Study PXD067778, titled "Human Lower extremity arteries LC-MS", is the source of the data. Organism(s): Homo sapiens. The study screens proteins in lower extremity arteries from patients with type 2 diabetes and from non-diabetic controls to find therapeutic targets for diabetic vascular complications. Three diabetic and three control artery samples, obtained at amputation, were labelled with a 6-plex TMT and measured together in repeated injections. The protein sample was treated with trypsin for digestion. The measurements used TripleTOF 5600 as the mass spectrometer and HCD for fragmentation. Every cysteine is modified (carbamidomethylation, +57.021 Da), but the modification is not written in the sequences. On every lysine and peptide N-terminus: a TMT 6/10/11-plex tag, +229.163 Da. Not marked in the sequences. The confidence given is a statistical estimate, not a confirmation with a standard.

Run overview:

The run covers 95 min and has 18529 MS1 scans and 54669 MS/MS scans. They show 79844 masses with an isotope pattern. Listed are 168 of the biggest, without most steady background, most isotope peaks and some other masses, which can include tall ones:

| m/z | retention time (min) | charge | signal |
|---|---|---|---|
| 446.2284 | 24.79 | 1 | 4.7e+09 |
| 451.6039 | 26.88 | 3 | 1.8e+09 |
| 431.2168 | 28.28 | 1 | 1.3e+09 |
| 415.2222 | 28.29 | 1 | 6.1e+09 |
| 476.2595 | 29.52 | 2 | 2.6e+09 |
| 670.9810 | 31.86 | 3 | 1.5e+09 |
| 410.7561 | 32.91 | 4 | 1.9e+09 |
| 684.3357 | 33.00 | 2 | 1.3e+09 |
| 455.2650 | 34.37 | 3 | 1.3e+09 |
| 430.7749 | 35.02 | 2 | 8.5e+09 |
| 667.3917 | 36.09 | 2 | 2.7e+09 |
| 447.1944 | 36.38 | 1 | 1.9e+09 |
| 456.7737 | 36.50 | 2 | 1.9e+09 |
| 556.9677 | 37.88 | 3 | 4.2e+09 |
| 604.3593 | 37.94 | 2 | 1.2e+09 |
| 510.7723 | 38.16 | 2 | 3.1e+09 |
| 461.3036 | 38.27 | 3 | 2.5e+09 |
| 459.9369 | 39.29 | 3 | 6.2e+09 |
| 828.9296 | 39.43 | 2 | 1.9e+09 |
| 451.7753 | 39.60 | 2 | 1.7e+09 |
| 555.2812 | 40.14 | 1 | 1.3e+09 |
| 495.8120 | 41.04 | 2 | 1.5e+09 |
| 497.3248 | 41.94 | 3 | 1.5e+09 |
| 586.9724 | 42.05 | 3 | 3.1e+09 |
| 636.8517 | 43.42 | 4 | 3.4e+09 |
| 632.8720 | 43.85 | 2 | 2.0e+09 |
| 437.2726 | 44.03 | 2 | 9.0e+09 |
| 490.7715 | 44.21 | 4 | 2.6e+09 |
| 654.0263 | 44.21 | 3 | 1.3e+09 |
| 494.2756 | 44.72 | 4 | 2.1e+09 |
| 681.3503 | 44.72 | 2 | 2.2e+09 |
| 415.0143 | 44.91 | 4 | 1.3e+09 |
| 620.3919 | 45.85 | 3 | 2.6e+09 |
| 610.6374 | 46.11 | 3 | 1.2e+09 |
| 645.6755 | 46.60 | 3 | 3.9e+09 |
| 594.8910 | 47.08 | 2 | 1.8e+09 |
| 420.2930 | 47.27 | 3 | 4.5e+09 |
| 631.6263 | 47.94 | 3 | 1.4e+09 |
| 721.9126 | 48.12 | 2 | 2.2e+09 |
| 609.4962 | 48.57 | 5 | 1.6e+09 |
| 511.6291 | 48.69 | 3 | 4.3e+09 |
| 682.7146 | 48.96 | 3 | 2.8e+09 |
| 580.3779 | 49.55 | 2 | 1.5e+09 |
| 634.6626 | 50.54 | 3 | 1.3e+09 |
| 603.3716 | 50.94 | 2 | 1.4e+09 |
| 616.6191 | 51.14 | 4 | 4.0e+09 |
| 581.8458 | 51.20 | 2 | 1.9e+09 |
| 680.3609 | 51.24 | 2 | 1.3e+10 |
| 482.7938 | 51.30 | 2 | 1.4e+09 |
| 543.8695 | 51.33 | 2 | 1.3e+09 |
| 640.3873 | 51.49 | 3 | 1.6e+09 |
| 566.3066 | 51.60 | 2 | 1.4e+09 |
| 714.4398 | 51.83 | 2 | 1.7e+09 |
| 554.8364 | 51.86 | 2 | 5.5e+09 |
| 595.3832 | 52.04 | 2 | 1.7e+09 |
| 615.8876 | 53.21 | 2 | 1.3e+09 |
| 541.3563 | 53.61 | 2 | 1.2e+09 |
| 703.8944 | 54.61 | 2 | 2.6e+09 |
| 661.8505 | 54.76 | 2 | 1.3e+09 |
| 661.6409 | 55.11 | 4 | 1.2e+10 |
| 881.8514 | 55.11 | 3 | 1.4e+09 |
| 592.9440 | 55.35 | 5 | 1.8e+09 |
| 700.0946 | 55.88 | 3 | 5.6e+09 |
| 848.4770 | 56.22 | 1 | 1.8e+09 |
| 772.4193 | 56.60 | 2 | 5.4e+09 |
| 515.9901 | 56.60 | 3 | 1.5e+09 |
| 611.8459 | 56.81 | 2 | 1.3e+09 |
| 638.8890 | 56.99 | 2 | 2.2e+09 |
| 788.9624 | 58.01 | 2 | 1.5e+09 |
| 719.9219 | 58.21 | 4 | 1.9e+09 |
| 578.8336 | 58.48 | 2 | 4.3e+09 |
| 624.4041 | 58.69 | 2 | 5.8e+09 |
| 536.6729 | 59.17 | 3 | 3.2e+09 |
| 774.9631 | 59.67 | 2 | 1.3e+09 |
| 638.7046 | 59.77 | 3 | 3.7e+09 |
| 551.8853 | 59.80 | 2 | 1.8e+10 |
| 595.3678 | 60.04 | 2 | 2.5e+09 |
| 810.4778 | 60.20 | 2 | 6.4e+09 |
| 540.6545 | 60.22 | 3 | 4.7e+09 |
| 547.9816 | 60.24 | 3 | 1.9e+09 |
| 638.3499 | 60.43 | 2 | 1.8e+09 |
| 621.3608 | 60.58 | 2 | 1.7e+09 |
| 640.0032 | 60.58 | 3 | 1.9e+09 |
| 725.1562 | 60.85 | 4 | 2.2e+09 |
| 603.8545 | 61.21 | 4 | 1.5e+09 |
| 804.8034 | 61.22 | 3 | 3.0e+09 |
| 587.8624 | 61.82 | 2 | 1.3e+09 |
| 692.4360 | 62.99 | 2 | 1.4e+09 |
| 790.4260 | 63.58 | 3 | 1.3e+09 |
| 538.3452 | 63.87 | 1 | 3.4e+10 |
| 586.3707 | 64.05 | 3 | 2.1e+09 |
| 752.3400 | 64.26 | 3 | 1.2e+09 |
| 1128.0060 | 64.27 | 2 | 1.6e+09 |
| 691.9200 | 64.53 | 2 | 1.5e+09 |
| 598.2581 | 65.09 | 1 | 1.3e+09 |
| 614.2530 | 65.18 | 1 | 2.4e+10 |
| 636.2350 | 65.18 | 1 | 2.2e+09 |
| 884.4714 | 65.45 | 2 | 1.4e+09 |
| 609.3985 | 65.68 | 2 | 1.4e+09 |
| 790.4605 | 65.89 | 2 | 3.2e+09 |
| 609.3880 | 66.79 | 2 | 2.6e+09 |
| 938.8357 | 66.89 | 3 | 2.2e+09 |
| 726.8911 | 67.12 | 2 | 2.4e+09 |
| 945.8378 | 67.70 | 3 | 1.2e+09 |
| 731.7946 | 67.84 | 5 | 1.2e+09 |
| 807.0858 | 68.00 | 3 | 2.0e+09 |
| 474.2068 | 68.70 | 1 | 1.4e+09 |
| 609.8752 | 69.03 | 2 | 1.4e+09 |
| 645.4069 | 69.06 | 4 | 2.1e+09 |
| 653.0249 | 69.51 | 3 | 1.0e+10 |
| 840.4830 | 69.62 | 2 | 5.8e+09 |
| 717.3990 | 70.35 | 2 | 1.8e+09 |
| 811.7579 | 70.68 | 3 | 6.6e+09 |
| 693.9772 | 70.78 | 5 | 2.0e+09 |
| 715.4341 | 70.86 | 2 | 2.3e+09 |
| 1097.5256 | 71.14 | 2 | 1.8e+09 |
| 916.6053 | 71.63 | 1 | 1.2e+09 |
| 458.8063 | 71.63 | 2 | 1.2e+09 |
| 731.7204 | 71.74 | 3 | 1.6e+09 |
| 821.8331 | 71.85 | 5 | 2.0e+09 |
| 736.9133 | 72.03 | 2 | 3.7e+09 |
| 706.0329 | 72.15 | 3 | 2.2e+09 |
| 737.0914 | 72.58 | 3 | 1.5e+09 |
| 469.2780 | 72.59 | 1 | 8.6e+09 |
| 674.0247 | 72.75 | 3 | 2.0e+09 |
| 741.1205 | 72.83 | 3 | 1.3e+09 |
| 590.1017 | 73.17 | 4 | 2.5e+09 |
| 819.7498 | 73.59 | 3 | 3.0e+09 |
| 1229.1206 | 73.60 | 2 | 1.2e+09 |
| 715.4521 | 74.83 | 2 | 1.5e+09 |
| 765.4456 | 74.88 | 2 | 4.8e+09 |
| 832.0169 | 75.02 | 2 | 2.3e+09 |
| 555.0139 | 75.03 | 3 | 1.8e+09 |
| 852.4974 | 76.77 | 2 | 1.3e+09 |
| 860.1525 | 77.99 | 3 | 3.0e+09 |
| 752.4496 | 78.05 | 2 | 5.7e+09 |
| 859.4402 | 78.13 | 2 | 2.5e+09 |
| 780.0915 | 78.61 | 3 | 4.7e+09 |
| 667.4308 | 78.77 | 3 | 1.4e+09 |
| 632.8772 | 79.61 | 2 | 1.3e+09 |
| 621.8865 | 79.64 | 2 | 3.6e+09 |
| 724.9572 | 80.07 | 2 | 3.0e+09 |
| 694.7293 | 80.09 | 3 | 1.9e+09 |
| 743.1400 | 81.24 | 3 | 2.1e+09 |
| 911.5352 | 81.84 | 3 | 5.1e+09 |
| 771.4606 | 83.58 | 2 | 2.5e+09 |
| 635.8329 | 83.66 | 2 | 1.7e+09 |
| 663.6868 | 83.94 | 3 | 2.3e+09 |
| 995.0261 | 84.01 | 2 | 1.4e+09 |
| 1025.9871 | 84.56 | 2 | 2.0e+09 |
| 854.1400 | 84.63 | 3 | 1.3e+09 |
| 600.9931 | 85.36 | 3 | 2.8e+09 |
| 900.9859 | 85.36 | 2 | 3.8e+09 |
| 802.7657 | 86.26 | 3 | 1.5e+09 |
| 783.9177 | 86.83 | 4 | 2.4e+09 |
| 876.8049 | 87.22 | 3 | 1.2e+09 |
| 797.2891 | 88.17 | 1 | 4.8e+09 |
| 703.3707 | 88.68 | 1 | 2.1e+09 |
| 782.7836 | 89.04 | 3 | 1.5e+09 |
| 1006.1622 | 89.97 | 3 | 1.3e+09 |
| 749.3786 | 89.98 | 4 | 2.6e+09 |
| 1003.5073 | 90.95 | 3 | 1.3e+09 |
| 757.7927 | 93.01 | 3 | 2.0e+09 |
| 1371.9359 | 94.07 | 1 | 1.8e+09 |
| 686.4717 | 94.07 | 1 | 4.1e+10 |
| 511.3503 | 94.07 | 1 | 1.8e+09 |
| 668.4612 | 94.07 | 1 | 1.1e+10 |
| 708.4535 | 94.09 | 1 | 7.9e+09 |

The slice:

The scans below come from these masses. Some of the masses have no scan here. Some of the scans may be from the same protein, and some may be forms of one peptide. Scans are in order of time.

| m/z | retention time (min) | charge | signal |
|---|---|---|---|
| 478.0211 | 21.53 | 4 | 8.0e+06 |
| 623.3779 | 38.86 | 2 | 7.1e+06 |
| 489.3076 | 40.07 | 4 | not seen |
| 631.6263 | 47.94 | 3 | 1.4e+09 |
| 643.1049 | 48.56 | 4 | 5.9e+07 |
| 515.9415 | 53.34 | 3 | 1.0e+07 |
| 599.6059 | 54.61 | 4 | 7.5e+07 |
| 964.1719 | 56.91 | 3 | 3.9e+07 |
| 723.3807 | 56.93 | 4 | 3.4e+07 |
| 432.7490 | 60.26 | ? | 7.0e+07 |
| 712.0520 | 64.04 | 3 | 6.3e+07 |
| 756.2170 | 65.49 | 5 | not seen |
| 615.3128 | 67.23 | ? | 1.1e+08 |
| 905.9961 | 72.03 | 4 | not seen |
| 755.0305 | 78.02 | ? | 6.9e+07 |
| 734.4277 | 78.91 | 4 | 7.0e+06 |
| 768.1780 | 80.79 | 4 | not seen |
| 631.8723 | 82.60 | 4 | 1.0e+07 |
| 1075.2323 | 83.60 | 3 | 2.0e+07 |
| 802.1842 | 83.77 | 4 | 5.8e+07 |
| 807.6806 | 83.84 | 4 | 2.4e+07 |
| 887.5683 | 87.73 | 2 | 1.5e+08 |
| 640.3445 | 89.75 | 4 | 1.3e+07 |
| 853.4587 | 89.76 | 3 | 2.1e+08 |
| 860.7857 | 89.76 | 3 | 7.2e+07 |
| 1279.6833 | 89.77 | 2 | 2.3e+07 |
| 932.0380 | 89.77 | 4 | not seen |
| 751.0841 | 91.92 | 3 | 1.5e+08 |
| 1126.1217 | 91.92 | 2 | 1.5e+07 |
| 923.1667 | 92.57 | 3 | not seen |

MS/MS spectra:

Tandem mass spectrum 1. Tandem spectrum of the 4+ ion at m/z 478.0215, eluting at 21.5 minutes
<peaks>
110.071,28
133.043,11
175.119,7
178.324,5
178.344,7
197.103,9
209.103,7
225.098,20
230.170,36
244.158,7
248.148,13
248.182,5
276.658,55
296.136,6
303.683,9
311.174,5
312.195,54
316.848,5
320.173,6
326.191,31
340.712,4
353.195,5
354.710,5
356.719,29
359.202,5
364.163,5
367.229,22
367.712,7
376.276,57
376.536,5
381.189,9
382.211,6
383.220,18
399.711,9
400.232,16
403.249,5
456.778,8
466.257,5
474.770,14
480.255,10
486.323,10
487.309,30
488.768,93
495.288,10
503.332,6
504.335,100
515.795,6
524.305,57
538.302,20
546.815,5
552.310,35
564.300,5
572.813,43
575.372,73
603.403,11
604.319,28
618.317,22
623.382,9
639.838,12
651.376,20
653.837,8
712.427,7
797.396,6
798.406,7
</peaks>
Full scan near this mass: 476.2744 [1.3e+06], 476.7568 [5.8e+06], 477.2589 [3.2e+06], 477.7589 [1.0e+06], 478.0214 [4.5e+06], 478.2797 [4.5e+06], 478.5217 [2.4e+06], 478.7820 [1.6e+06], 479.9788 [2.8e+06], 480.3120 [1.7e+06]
Interpretation: GRQHGPNVCAVQK
Certainty: near certain
From: Transforming growth factor-beta-induced protein ig-h3 (TGFBI, Q15582)
Fragment ions:
y1: 376.276
y2: 504.335
y3: 603.403
b4^2+: 354.710
b5^2+: 383.220
b7^2+: 488.768
b8^2+: 538.302
b8^3+: 359.202
b9^2+: 618.317
b10^2+: 653.837
y2-H2O: 486.323
y2-NH3: 487.309
y2-NH3^2+: 244.158
b7-NH3^2+: 480.255
int. PNV: 311.174
Imm-H: 110.071
Imm-C(cam): 133.043
tag ion: 230.170

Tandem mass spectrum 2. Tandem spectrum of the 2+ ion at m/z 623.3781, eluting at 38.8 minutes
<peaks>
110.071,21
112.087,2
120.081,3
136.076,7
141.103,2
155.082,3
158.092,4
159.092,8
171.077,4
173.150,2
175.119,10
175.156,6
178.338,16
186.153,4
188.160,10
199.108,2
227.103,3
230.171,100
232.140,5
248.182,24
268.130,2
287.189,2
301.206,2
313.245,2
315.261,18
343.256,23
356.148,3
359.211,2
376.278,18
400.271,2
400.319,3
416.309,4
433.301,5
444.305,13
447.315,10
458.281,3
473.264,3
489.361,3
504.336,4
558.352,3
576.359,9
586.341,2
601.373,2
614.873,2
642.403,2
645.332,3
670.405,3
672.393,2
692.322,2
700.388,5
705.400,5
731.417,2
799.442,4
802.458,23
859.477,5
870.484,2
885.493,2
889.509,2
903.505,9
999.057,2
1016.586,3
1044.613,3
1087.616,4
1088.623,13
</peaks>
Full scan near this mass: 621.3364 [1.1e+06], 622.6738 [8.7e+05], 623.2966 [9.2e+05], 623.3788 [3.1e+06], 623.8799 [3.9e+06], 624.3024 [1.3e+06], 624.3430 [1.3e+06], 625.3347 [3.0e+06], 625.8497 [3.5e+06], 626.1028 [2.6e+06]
Interpretation: ITPEEAK
Certainty: near certain
From: Small ribosomal subunit protein eS4, X isoform (RPS4X, P62701)
Fragment ions:
y1: 376.278
y2: 447.315
y3: 576.359
y4: 705.400
y5: 802.458
y6: 903.505
b1: 343.256
b2: 444.305
b4: 670.405
b5: 799.442
b6: 870.484
y3-H2O: 558.352
y6-H2O: 885.493
a1: 315.261
a2: 416.309
a4: 642.403
parent-NH3^2+: 614.873
int. PEE: 356.148
tag ion: 230.171

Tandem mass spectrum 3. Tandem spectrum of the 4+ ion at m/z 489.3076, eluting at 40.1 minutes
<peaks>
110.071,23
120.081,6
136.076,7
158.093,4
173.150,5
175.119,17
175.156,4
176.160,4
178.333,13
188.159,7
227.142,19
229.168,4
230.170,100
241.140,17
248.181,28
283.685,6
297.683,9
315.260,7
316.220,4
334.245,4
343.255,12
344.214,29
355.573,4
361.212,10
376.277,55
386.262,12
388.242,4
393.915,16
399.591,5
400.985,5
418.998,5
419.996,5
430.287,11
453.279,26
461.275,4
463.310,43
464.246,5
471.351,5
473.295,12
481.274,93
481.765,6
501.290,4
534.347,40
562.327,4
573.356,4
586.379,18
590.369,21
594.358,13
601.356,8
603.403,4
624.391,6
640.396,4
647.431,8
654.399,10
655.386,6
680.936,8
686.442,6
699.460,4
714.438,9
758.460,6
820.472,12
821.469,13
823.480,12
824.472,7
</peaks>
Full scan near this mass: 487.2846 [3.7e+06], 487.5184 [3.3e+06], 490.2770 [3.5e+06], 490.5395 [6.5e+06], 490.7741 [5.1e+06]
Interpretation: NHIIKDQLASK
Certainty: near certain
From: Transforming growth factor-beta-induced protein ig-h3 (TGFBI, Q15582)
Fragment ions:
y1: 376.277
y2: 463.310
y3: 534.347
y4: 647.431
y7^2+: 624.391
y8^2+: 680.936
b1: 344.214
b2: 481.274
b2^2+: 241.140
b3: 594.358
b3^2+: 297.683
b5^3+: 355.573
b6^2+: 590.369
b6^3+: 393.915
b7^2+: 654.399
y5-NH3: 758.460
b2-NH3: 464.246
a1: 316.220
a2: 453.279
int. IK: 471.351
int. KD: 473.295
int. IKD: 586.379
int. KDQ: 601.356
int. IIKD: 699.460
int. IKDQ: 714.438
Imm-H: 110.071
tag ion: 230.170

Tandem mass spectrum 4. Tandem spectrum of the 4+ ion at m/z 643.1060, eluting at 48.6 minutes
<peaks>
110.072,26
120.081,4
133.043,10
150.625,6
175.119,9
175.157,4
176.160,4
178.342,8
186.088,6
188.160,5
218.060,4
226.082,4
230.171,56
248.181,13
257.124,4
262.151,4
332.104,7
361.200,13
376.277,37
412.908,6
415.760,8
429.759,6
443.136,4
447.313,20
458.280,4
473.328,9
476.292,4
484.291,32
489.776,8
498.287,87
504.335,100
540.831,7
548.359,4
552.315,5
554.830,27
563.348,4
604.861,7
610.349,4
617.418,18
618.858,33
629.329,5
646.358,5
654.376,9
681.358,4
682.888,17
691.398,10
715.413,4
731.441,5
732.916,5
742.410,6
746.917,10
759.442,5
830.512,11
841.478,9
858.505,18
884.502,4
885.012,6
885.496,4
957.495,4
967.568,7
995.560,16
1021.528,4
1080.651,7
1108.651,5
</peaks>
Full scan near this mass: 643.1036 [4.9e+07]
Interpretation: not identified

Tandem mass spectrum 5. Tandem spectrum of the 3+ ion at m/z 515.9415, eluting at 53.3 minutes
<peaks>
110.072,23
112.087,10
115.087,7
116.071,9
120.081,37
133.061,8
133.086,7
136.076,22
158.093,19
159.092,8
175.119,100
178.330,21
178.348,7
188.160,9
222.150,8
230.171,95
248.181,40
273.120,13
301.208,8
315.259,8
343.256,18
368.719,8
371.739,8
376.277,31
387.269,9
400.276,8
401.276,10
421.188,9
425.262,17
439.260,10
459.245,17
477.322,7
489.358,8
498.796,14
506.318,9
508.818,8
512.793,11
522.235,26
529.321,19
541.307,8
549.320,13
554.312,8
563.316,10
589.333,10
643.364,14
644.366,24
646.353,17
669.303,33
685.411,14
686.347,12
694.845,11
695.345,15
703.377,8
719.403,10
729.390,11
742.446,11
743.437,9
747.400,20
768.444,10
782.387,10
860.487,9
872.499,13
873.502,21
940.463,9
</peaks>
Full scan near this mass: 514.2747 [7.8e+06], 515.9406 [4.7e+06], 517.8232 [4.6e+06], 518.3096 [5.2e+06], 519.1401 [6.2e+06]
Interpretation: GRYGTLFTMDR
Certainty: near certain
From: Transforming growth factor-beta-induced protein ig-h3 (TGFBI, Q15582)
Fragment ions:
y1: 175.119
y3: 421.188
y4: 522.235
y5: 669.303
y6: 782.387
y8: 940.463
b2^2+: 222.150
b6^2+: 439.260
b7^2+: 512.793
b8^2+: 563.316
b10^2+: 686.347
y1-NH3: 158.093
y2-NH3: 273.120
b3-NH3: 589.333
b4-NH3: 646.353
b5-NH3: 747.400
b6-NH3: 860.487
b8-H2O^2+: 554.312
Imm-R-NH3: 112.087
Imm-F: 120.081
Imm-Y: 136.076
tag ion: 230.171

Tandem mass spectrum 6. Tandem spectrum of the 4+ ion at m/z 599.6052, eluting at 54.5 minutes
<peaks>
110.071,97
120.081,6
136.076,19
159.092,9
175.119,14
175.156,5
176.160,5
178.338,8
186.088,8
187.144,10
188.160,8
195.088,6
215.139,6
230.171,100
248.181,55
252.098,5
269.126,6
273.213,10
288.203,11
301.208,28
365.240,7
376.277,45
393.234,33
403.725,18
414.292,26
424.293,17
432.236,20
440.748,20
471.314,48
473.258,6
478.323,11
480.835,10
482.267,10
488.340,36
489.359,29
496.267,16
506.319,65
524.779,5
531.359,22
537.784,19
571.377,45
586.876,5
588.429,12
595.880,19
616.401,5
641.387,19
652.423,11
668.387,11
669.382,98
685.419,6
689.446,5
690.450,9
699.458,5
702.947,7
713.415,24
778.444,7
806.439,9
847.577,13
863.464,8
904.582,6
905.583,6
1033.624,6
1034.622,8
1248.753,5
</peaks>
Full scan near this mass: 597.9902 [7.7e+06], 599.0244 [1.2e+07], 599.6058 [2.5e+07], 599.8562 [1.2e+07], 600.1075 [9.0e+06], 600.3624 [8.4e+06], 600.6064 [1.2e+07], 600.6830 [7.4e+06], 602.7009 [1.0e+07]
Interpretation: YLYHGQTLETLGGKK
Certainty: near certain
From: Transforming growth factor-beta-induced protein ig-h3 (TGFBI, Q15582)
Fragment ions:
y1: 376.277
y4: 847.577
y4^2+: 424.293
y5^2+: 480.835
y6^2+: 531.359
y7^2+: 595.880
y8^2+: 652.423
y9^2+: 702.947
b1: 393.234
b2: 506.319
b3: 669.382
b4: 806.439
b4^2+: 403.725
b5: 863.464
b5^2+: 432.236
b6^2+: 496.267
y7-H2O^2+: 586.876
b7-H2O^2+: 537.784
a1: 365.240
a2: 478.323
a3: 641.387
a4: 778.444
int. GQ: 186.088
int. TL-CO: 187.144
int. HG: 195.088
int. TL: 215.139
Imm-H: 110.071
Imm-Y: 136.076
tag ion: 230.171

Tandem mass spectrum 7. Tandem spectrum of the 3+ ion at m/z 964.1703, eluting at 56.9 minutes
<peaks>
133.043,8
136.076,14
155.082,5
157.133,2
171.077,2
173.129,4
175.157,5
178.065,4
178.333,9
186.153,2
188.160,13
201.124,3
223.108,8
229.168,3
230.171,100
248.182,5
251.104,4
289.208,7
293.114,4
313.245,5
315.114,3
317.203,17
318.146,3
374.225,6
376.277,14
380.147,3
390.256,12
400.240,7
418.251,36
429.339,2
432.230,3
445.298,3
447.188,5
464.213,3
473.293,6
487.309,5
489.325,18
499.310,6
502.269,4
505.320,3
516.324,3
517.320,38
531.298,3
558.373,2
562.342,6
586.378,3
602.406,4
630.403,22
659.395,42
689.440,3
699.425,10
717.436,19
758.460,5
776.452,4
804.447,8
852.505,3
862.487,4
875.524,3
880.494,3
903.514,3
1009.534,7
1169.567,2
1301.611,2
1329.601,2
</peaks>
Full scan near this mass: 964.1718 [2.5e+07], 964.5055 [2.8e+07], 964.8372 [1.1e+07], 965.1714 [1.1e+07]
Interpretation: STVISYECCPGYEKVPGEK
Certainty: near certain
From: Transforming growth factor-beta-induced protein ig-h3 (TGFBI, Q15582)
Fragment ions:
y1: 376.277
y2: 505.320
y3: 562.342
y4: 659.395
y5: 758.460
b1: 317.203
b2: 418.251
b3: 517.320
b4: 630.403
b5: 717.436
b6: 880.494
b7: 1009.534
b8: 1169.567
b9: 1329.601
y2-H2O: 487.309
b2-H2O: 400.240
b3-H2O: 499.310
b5-H2O: 699.425
b6-H2O: 862.487
a1: 289.208
a2: 390.256
a3: 489.325
a4: 602.406
a5: 689.440
a6: 852.505
a9: 1301.611
int. PG: 155.082
int. TV-CO: 173.129
int. TV: 201.124
int. SY-CO: 223.108
int. SY: 251.104
int. YE: 293.114
int. CPG: 315.114
int. PGY: 318.146
int. SYE: 380.147
int. PGYE: 447.188
int. EKV: 586.378
int. PGYEK: 804.447
int. PGYEKV: 903.514
Imm-C(cam): 133.043
Imm-Y: 136.076
tag ion: 230.171

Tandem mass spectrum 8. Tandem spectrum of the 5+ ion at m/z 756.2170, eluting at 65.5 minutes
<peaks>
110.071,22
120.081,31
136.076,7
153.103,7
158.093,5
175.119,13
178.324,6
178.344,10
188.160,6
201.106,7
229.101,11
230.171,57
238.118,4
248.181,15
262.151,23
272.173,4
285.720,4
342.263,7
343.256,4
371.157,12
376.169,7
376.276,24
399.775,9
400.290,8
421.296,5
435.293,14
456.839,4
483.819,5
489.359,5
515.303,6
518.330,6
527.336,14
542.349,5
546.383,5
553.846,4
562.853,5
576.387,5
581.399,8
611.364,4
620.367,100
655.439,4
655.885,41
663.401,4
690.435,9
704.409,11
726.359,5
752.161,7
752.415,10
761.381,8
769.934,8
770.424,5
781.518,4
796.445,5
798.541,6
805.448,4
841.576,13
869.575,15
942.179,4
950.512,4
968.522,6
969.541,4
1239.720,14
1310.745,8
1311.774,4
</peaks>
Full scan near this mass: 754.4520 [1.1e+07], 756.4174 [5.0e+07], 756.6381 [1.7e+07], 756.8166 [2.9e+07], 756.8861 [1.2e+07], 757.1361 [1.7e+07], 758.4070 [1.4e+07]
Interpretation: RVIISAPSADAPMFVMGVNHEKYDNSLK
Certainty: near certain
From: Glyceraldehyde-3-phosphate dehydrogenase (GAPDH, P04406)
Fragment ions:
y1: 376.276
y2: 489.359
y3: 576.387
y4: 690.435
y5: 805.448
y6: 968.522
y7^2+: 663.401
y9^2+: 796.445
b5: 798.541
b5^2+: 399.775
b6: 869.575
b6^2+: 435.293
b7^2+: 483.819
b8^2+: 527.336
b9^2+: 562.853
b10: 1239.720
b10^2+: 620.367
b11: 1310.745
b11^2+: 655.885
b12^2+: 704.409
b13^2+: 769.934
y6-H2O: 950.512
b3-NH3: 581.399
b5-NH3: 781.518
b8-H2O^2+: 518.330
b9-H2O^2+: 553.846
b10-H2O^2+: 611.364
int. PM-CO: 201.106
int. PM: 229.101
int. PSAD: 371.157
int. PMF: 376.169
Imm-H: 110.071
Imm-F: 120.081
Imm-Y: 136.076
tag ion: 230.171

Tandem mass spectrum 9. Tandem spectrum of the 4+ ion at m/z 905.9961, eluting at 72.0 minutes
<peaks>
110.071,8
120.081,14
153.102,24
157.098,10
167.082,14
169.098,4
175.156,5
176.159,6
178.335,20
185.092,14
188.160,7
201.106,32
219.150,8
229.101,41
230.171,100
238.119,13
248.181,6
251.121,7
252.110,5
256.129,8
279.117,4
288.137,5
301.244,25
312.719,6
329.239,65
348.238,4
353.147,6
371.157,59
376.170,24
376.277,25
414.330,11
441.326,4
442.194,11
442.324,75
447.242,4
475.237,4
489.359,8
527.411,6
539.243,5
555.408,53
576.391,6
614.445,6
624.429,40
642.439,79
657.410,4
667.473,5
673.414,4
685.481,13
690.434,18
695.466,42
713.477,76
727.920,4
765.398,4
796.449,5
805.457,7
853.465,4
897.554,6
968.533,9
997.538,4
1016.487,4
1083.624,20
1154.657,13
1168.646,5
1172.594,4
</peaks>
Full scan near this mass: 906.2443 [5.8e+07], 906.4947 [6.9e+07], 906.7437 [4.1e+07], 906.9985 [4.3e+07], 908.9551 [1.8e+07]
Relative to scan 8, the neutral mass is about 156.09 Da lighter. Recurring here: scan 8's y1, y2, y3, y4, y5, y6 and y9^2+. Moved by the same mass: that scan's b5 to 642.439 (b4 here), b6 to 713.477 (b5 here), b10 to 1083.624 (b9 here), b11 to 1154.657 (b10 here).
Interpretation: VIISAPSADAPMFVMGVNHEKYDNSLK
Certainty: near certain
From: Glyceraldehyde-3-phosphate dehydrogenase (GAPDH, P04406)
Fragment ions:
y1: 376.277
y2: 489.359
y3: 576.391
y4: 690.434
y5: 805.457
y6: 968.533
y8^2+: 727.920
y9^2+: 796.449
y10^2+: 853.465
b1: 329.239
b2: 442.324
b3: 555.408
b4: 642.439
b5: 713.477
b7: 897.554
b9: 1083.624
b10: 1154.657
y4-NH3: 673.414
b4-H2O: 624.429
b5-H2O: 695.466
a1: 301.244
a2: 414.330
a3: 527.411
a4: 614.445
a5: 685.481
int. GV: 157.098
int. PS-H2O: 167.082
int. AP: 169.098
int. PS: 185.092
int. PM-CO: 201.106
int. PM: 229.101
int. SAP-H2O: 238.119
int. MF-CO: 251.121
int. NH: 252.110
int. SAP: 256.129
int. MF: 279.117
int. VMG: 288.137
int. PSAD: 371.157
int. PMF: 376.170
int. PSADA: 442.194
int. PMFV: 475.237
int. PSADAP: 539.243
int. EKYD: 765.398
Imm-H: 110.071
Imm-F: 120.081
tag ion: 230.171

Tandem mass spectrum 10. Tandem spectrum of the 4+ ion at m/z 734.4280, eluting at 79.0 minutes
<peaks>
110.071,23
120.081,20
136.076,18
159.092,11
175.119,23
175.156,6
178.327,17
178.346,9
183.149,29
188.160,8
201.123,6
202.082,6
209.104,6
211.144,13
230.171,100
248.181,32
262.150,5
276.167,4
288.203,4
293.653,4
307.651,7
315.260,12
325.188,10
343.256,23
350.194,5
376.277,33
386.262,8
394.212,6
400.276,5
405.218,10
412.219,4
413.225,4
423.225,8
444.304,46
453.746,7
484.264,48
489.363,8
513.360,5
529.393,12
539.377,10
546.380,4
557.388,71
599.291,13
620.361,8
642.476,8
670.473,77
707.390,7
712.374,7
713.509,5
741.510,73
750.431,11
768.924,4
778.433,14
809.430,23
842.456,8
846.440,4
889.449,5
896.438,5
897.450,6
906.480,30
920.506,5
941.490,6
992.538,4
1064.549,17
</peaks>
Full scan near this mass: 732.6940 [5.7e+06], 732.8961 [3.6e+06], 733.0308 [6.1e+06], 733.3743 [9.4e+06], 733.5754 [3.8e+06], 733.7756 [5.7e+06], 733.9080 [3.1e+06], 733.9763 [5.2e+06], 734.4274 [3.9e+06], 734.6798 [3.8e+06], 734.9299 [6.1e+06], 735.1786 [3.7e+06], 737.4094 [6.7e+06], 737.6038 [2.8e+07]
Interpretation: LTLLAPLNSVFKDGTPPIDAHTR
Certainty: near certain
From: Transforming growth factor-beta-induced protein ig-h3 (TGFBI, Q15582)
Fragment ions:
y1: 175.119
y2: 276.167
y3: 413.225
y4: 484.264
y5: 599.291
y6: 712.374
y7: 809.430
y7^2+: 405.218
y8: 906.480
y8^2+: 453.746
y10: 1064.549
y12^2+: 768.924
y13^2+: 842.456
y16^2+: 992.538
b1: 343.256
b2: 444.304
b3: 557.388
b4: 670.473
b5: 741.510
y8-NH3: 889.449
b3-H2O: 539.377
a1: 315.260
a3: 529.393
a4: 642.476
int. PL-CO: 183.149
int. NS: 202.082
int. AH: 209.104
int. PL: 211.144
int. PLN: 325.188
int. PLNS: 412.219
int. PPID: 423.225
int. FKD: 620.361
Imm-H: 110.071
Imm-F: 120.081
tag ion: 230.171

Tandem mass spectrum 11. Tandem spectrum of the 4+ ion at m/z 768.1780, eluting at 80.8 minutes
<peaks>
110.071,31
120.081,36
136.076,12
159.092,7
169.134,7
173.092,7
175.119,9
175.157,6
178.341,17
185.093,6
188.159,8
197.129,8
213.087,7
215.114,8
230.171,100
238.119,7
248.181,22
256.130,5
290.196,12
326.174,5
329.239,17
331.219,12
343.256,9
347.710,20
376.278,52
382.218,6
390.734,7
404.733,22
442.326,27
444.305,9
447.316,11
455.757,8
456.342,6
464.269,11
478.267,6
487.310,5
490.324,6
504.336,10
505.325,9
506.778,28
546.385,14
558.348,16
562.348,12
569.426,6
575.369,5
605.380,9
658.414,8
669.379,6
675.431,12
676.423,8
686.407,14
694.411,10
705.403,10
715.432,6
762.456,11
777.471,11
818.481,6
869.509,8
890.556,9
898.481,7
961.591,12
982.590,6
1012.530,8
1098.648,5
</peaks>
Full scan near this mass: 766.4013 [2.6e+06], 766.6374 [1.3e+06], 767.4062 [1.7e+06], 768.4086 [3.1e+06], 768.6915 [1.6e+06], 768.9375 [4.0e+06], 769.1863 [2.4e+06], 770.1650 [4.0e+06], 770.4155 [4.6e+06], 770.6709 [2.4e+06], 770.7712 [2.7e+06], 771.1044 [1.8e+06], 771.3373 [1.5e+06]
Interpretation: VIHDNFGIVEGLM[+15.9949]TTVHAITATQK
Certainty: near certain
From: Glyceraldehyde-3-phosphate dehydrogenase (GAPDH, P04406)
Fragment ions:
y1: 376.278
y2: 504.336
y3: 605.380
y4: 676.423
y5: 777.471
y6: 890.556
y7: 961.591
y8: 1098.648
b1: 329.239
b2: 442.326
b3^2+: 290.196
b4: 694.411
b4^2+: 347.710
b5^2+: 404.733
b6^2+: 478.267
b7^2+: 506.778
y2-NH3: 487.310
y4-H2O: 658.414
int. TA: 173.092
Imm-H: 110.071
Imm-F: 120.081
tag ion: 230.171

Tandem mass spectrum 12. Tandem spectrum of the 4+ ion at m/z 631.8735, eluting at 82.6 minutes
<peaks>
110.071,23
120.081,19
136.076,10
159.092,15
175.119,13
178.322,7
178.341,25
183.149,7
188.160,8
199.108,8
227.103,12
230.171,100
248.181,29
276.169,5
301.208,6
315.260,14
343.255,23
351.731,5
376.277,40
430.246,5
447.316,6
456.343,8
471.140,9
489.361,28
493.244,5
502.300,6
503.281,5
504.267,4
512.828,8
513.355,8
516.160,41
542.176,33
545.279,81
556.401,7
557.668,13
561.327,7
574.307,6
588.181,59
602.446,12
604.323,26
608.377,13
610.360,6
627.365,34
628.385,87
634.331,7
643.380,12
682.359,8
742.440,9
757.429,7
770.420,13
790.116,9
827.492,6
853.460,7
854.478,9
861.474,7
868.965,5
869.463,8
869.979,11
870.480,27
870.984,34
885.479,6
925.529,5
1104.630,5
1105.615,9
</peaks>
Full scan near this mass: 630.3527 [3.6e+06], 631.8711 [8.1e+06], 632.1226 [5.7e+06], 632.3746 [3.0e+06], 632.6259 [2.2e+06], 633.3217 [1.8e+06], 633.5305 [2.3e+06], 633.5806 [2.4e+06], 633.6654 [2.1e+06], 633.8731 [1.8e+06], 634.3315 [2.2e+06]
Interpretation: ILGDPEALRDLLNNHILK with a sodium ion in place of a proton (+21.982 Da) (unlocalised)
Certainty: very likely
From: Transforming growth factor-beta-induced protein ig-h3 (TGFBI, Q15582)
Fragment ions:
y1: 376.277
y2: 489.361
y3: 602.446
y12^3+: 557.668
b1: 343.255
b2: 456.343
b3: 513.355
b4: 628.385
b6: 854.478
b7: 925.529
y12-NH3^2+: 827.492
a1: 315.260
parent-H2O^4+: 627.365
Imm-H: 110.071
tag ion: 230.171

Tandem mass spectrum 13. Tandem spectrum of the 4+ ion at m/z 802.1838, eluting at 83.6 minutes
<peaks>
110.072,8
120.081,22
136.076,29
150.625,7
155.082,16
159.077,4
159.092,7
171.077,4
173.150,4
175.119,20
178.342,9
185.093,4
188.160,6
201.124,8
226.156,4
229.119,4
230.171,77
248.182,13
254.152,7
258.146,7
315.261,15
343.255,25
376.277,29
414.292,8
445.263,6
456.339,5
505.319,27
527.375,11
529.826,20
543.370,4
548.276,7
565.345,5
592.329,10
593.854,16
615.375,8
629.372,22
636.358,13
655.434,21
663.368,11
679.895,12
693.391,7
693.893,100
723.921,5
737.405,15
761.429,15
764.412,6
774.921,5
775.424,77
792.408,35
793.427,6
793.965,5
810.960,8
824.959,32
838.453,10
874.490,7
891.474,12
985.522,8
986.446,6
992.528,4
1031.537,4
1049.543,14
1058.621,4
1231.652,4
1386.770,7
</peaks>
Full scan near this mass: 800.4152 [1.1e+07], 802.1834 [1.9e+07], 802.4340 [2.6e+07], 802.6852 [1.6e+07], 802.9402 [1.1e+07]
Interpretation: IKWGDAGAEYVVESTGVFTTMEK
Certainty: near certain
From: Glyceraldehyde-3-phosphate dehydrogenase (GAPDH, P04406)
Fragment ions:
y1: 376.277
y2: 505.319
y3: 636.358
y4: 737.405
y5: 838.453
y6: 985.522
b1: 343.255
b5^2+: 529.826
b6^2+: 565.345
b7^2+: 593.854
b8^2+: 629.372
b9: 1386.770
b9^2+: 693.893
b10^2+: 775.424
b11^2+: 824.959
b12^2+: 874.490
a1: 315.261
int. TG: 159.077
int. VE-CO: 201.124
int. VE: 229.119
int. TGV: 258.146
Imm-F: 120.081
Imm-Y: 136.076
Imm-W: 159.092
tag ion: 230.171

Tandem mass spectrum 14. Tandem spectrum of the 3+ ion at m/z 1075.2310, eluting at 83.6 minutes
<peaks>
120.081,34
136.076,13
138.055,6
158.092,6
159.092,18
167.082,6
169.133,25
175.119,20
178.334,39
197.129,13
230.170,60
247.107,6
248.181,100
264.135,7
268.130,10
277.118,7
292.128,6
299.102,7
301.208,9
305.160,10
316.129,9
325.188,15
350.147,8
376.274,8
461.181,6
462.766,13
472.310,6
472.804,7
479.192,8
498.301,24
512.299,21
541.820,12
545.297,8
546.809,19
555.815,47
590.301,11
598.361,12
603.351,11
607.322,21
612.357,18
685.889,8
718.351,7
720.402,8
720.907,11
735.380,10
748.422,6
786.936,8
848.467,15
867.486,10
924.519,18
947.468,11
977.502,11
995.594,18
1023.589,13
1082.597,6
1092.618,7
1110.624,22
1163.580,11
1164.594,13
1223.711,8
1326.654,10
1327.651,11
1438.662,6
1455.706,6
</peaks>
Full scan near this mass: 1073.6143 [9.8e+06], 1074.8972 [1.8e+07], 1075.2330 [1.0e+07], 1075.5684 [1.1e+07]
Interpretation: no peptide assigned

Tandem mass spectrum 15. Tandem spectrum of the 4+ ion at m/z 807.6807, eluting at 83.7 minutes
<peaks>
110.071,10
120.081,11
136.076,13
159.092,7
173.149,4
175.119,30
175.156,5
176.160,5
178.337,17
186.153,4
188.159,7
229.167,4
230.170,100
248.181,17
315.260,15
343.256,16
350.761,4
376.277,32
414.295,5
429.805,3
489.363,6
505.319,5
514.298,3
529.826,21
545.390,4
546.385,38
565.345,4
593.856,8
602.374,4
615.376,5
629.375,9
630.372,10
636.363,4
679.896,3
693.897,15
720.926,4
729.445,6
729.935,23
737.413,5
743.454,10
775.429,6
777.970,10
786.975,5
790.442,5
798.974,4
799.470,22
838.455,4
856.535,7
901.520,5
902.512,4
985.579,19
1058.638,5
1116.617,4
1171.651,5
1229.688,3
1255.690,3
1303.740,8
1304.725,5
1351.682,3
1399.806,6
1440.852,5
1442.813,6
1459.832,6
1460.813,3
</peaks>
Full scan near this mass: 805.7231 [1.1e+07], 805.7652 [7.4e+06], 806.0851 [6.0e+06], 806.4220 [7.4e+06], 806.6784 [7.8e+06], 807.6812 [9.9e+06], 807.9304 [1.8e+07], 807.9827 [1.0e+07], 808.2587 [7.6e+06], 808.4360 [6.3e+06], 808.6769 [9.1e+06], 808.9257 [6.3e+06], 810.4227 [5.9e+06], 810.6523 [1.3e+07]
Interpretation: none found

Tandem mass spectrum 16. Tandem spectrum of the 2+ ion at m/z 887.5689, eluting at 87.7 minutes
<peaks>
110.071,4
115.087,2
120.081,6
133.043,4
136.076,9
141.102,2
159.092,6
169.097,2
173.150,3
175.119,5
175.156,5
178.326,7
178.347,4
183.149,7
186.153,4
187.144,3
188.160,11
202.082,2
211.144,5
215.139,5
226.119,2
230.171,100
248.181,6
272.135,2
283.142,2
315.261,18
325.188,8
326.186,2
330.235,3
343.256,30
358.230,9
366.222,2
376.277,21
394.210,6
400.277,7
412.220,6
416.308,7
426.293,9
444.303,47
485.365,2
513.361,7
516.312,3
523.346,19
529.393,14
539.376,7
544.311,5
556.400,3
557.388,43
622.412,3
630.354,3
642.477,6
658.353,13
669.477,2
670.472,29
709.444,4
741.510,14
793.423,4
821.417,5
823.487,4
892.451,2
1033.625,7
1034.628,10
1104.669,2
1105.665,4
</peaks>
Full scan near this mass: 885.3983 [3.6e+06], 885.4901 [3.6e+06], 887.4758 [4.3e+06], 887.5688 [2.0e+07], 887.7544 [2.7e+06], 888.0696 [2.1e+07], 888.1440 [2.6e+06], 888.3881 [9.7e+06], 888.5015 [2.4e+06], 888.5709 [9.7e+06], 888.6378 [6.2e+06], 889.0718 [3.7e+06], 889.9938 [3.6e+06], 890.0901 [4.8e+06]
Compared with scan 10, this peptide measures about 1160.56 Da lighter. The peaks in common include that scan's b1, b2, b3, b4 and b5.
Interpretation: LTLLAPLNSVFK
Certainty: near certain
From: Transforming growth factor-beta-induced protein ig-h3 (TGFBI, Q15582)
Fragment ions:
y1: 376.277
y2: 523.346
y3: 622.412
y4: 709.444
y5: 823.487
y7: 1033.625
y8: 1104.669
b1: 343.256
b2: 444.303
b3: 557.388
b4: 670.472
b5: 741.510
b2-H2O: 426.293
b3-H2O: 539.376
a1: 315.261
a2: 416.308
a3: 529.393
a4: 642.477
int. AP-CO: 141.102
int. AP: 169.097
int. PL-CO: 183.149
int. TL-CO: 187.144
int. NS: 202.082
int. PL: 211.144
int. TL: 215.139
int. PLN: 325.188
int. PLNS: 412.220
Imm-F: 120.081
tag ion: 230.171

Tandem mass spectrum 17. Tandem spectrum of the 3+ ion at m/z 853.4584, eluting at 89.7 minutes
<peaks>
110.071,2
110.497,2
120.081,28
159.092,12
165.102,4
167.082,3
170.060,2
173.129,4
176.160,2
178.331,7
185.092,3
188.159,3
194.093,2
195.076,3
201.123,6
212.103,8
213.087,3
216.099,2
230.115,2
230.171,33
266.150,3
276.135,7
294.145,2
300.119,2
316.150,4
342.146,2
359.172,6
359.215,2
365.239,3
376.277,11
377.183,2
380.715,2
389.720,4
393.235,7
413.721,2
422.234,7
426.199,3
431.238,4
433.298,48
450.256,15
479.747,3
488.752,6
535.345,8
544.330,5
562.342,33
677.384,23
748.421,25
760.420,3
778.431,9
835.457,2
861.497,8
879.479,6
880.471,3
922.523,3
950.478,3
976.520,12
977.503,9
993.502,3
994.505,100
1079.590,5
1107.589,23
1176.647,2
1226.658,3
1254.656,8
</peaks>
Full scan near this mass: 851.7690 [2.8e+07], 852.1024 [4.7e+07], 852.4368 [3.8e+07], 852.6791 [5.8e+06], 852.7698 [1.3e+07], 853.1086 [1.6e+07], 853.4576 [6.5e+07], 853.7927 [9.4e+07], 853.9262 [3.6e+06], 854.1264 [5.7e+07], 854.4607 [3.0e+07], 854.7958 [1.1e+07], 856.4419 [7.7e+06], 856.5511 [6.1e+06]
Interpretation: YGINTTDIFQTVDLWEGK
Certainty: near certain
From: Transgelin-2 (TAGLN2, P37802)
Fragment ions:
y1: 376.277
y2: 433.298
y3: 562.342
y4: 748.421
y5: 861.497
y8: 1176.647
b1: 393.235
b2: 450.256
b4: 677.384
b5: 778.431
b6: 879.479
b7: 994.505
b8: 1107.589
b9: 1254.656
y3-H2O: 544.330
b5-H2O: 760.420
a1: 365.239
a3: 535.345
a8: 1079.590
a9: 1226.658
int. TV-CO: 173.129
int. TV: 201.123
int. QT-H2O: 212.103
int. NT: 216.099
int. QT: 230.115
int. FQ: 276.135
int. TVD: 316.150
int. FQT-H2O: 359.172
int. FQT: 377.183
Imm-F: 120.081
Imm-W: 159.092
tag ion: 230.171

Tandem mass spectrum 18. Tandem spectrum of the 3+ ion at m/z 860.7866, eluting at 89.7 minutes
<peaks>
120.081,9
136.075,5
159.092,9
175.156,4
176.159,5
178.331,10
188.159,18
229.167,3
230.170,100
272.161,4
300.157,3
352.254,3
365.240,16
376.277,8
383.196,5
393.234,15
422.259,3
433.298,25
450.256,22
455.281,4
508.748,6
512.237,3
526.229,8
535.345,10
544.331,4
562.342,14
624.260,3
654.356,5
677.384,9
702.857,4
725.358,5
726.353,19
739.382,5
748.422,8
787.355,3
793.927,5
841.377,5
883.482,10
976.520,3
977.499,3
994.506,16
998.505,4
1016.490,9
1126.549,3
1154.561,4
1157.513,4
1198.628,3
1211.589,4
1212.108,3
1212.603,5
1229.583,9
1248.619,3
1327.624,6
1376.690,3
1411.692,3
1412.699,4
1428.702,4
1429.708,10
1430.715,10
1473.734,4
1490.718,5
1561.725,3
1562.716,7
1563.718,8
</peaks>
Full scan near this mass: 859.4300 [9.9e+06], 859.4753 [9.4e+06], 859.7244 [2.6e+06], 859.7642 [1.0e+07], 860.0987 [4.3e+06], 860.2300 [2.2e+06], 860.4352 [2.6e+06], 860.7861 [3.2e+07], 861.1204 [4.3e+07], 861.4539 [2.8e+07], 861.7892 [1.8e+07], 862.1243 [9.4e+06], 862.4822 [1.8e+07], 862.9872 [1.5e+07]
Compared with scan 17, this peptide measures about 21.98 Da heavier. Recurring here: that scan's b1, b2, b4, b7, y1, y2, y3 and y4. Moved by the same mass: scan 17's y8 to 1198.628.
Interpretation: YGINTTDIFQTVDLWEGK, carrying a sodium ion in place of a proton (+21.982 Da) at an undetermined site
Certainty: very likely
From: Transgelin-2 (TAGLN2, P37802)
Fragment ions:
y1: 376.277
y2: 433.298
y3: 562.342
y4: 748.422
y8: 1198.628
y11^2+: 793.927
b1: 393.234
b2: 450.256
b4: 677.384
b7: 994.506
y3-H2O: 544.331
a1: 365.240
a2: 422.259
a3: 535.345
Imm-F: 120.081
Imm-Y: 136.075
Imm-W: 159.092
tag ion: 230.170

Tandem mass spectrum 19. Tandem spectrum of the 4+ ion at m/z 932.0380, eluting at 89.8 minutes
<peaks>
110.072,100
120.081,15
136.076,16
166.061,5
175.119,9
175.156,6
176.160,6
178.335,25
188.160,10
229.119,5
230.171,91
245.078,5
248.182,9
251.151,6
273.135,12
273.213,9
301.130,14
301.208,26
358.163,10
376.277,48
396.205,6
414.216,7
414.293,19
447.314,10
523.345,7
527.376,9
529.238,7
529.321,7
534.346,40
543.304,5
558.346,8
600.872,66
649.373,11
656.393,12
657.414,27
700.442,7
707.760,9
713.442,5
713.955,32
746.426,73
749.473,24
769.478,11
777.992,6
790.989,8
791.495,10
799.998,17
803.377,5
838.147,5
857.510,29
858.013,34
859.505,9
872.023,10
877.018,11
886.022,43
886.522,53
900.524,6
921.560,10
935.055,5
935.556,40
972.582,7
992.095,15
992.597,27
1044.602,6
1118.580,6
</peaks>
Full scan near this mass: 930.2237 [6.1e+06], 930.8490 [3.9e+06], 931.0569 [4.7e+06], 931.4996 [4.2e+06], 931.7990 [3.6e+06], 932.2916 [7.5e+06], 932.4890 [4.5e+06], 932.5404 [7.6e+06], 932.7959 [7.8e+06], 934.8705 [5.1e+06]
Interpretation: AIISNKDILATN[+0.9840]GVIHYIDELLIPDSAK
Certainty: near certain
From: Transforming growth factor-beta-induced protein ig-h3 (TGFBI, Q15582)
Fragment ions:
y1: 376.277
y2: 447.314
y3: 534.346
y4: 649.373
y5: 746.426
y6: 859.505
b1: 301.208
b2: 414.293
b3: 527.376
b7^2+: 600.872
b8^2+: 657.414
b9^2+: 713.955
b10^2+: 749.473
b11^2+: 799.998
b12^2+: 857.510
b13^2+: 886.022
b14^2+: 935.556
b15^2+: 992.095
b11-H2O^2+: 790.989
b13-H2O^2+: 877.018
a1: 273.213
int. DI: 229.119
int. DE: 245.078
int. IH: 251.151
int. HY-CO: 273.135
int. HY: 301.130
int. IDE: 358.163
int. IHY: 414.216
int. HYID: 529.238
Imm-H: 110.072
Imm-Y: 136.076
tag ion: 230.171
b11-H2O^2+ isotope: 791.495
b12^2+ isotope: 858.013
b13^2+ isotope: 886.522
b15^2+ isotope: 992.597

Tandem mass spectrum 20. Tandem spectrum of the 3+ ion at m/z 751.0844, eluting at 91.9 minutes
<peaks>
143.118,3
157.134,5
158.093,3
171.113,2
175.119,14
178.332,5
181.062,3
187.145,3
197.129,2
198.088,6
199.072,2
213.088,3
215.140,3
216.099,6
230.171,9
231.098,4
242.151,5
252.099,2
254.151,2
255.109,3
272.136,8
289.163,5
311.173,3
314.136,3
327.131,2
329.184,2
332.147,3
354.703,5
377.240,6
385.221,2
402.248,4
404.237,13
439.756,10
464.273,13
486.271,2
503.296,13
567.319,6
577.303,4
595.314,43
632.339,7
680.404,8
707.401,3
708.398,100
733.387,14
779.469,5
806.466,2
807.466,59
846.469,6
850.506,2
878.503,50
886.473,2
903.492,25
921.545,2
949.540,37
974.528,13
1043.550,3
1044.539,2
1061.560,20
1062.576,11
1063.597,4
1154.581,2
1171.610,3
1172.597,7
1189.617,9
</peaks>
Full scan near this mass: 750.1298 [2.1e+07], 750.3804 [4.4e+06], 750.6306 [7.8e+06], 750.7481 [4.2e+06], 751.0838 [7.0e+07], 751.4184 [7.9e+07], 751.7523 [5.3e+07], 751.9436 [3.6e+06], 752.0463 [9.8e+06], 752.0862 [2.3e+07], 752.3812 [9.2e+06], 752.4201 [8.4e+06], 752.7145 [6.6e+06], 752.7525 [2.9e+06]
Interpretation: FSMLVAAIQSAGLTETLNR
Certainty: near certain
From: Transforming growth factor-beta-induced protein ig-h3 (TGFBI, Q15582)
Fragment ions:
y1: 175.119
y2: 289.163
y3: 402.248
y4: 503.296
y5: 632.339
y6: 733.387
y7: 846.469
y8: 903.492
y9: 974.528
y10: 1061.560
y11: 1189.617
b1: 377.240
b2: 464.273
b3: 595.314
b4: 708.398
b5: 807.466
b6: 878.503
b7: 949.540
y1-NH3: 158.093
y2-NH3: 272.136
y3-NH3: 385.221
y4-NH3: 486.271
y8-NH3: 886.473
y10-H2O: 1043.550
y10-NH3: 1044.539
y11-H2O: 1171.610
y11-NH3: 1172.597
b3-H2O: 577.303
a3: 567.319
a4: 680.404
a5: 779.469
a6: 850.506
a7: 921.545
int. VA-CO: 143.118
int. VA: 171.113
int. LT-CO: 187.145
int. LT-H2O: 197.129
int. QS-H2O: 198.088
int. TE-H2O: 213.088
int. LT: 215.140
int. QS: 216.099
int. TE: 231.098
int. IQ: 242.151
int. IQS-H2O: 311.173
int. TET-H2O: 314.136
int. IQS: 329.184
int. TET: 332.147
tag ion: 230.171

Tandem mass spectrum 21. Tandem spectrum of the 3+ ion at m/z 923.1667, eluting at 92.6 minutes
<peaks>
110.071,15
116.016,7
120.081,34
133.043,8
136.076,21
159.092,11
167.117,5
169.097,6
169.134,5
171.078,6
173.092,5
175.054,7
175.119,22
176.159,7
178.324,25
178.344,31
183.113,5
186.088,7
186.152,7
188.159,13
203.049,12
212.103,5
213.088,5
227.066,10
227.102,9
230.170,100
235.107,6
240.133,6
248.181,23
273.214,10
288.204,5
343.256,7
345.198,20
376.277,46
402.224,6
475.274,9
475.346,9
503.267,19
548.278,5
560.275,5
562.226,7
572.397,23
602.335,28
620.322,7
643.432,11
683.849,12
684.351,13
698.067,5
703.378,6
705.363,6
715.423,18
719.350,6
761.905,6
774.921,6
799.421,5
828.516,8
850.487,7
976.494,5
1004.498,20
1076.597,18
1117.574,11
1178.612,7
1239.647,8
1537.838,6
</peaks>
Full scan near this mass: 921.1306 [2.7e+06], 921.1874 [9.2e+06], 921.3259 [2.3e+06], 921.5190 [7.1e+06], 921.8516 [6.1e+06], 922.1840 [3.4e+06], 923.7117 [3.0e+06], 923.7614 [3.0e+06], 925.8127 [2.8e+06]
Interpretation: DGTVLCELINALYPEGQAPVK and a sodium ion in place of a proton (+21.982 Da), position not fixed by the fragments
Certainty: very likely
From: Transgelin-2 (TAGLN2, P37802)
Fragment ions:
y1: 376.277
y2: 475.346
y3: 572.397
y4: 643.432
y6: 828.516
y8: 1076.597
y9: 1239.647
y9^2+: 620.322
y12: 1537.838
b1: 345.198
b2: 402.224
b3: 503.267
b4: 602.335
b5: 715.423
b7: 1004.498
b8: 1117.574
y11-H2O^2+: 703.378
a3: 475.274
a7: 976.494
Imm-C(cam): 133.043
Imm-Y: 136.076
tag ion: 230.170

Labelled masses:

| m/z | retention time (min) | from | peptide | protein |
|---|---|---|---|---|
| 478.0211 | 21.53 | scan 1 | GRQHGPNVCAVQK | TGFBI |
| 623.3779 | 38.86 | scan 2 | ITPEEAK | RPS4X |
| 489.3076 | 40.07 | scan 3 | NHIIKDQLASK | TGFBI |
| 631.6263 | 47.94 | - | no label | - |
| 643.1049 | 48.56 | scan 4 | no label | - |
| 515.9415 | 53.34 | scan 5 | GRYGTLFTMDR | TGFBI |
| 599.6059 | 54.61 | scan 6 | YLYHGQTLETLGGKK | TGFBI |
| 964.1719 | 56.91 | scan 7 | STVISYECCPGYEKVPGEK | TGFBI |
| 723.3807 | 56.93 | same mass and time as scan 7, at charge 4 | STVISYECCPGYEKVPGEK | TGFBI |
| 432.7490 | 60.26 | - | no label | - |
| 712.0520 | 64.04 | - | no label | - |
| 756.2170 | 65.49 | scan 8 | RVIISAPSADAPMFVMGVNHEKYDNSLK | GAPDH |
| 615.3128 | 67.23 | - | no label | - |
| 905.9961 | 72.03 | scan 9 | VIISAPSADAPMFVMGVNHEKYDNSLK | GAPDH |
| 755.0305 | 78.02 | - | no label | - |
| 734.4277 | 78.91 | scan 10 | LTLLAPLNSVFKDGTPPIDAHTR | TGFBI |
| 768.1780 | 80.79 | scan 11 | VIHDNFGIVEGLM[+15.9949]TTVHAITATQK | GAPDH |
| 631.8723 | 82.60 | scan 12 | ILGDPEALRDLLNNHILK plus a sodium ion in place of a proton (+21.982 Da), site not determined | TGFBI |
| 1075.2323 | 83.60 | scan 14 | no label | - |
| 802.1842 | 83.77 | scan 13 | IKWGDAGAEYVVESTGVFTTMEK | GAPDH |
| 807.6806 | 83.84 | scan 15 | no label | - |
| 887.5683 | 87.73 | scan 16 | LTLLAPLNSVFK | TGFBI |
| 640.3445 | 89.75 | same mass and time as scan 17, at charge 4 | YGINTTDIFQTVDLWEGK | TAGLN2 |
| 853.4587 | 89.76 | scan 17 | YGINTTDIFQTVDLWEGK | TAGLN2 |
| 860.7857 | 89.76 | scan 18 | YGINTTDIFQTVDLWEGK with a sodium ion in place of a proton (+21.982 Da) (unlocalised) | TAGLN2 |
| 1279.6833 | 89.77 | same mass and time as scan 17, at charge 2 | YGINTTDIFQTVDLWEGK | TAGLN2 |
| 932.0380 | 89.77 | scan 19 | AIISNKDILATN[+0.9840]GVIHYIDELLIPDSAK | TGFBI |
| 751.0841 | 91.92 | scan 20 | FSMLVAAIQSAGLTETLNR | TGFBI |
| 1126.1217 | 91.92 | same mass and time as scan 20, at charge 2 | FSMLVAAIQSAGLTETLNR | TGFBI |
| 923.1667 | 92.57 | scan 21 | DGTVLCELINALYPEGQAPVK and a sodium ion in place of a proton (+21.982 Da), position not fixed by the fragments | TAGLN2 |

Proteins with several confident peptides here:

- Scans 1, 3, 5, 6, 7, 10, 12, 16, 19 and 20: 10 peptides of Transforming growth factor-beta-induced protein ig-h3 (TGFBI, Q15582). These scans cover residues 41-53, 77-95, 296-313, 350-377, 410-432, 437-462, 486-496 and 515-533 of its 683 residues.
- Scans 8, 9, 11 and 13: 4 peptides of Glyceraldehyde-3-phosphate dehydrogenase (GAPDH, P04406). These scans cover residues 85-107, 118-145 and 163-186 of its 335 residues.
- Scans 17, 18 and 21: 2 peptides of Transgelin-2 (TAGLN2, P37802). These scans cover residues 58-78 and 103-120 of its 199 residues.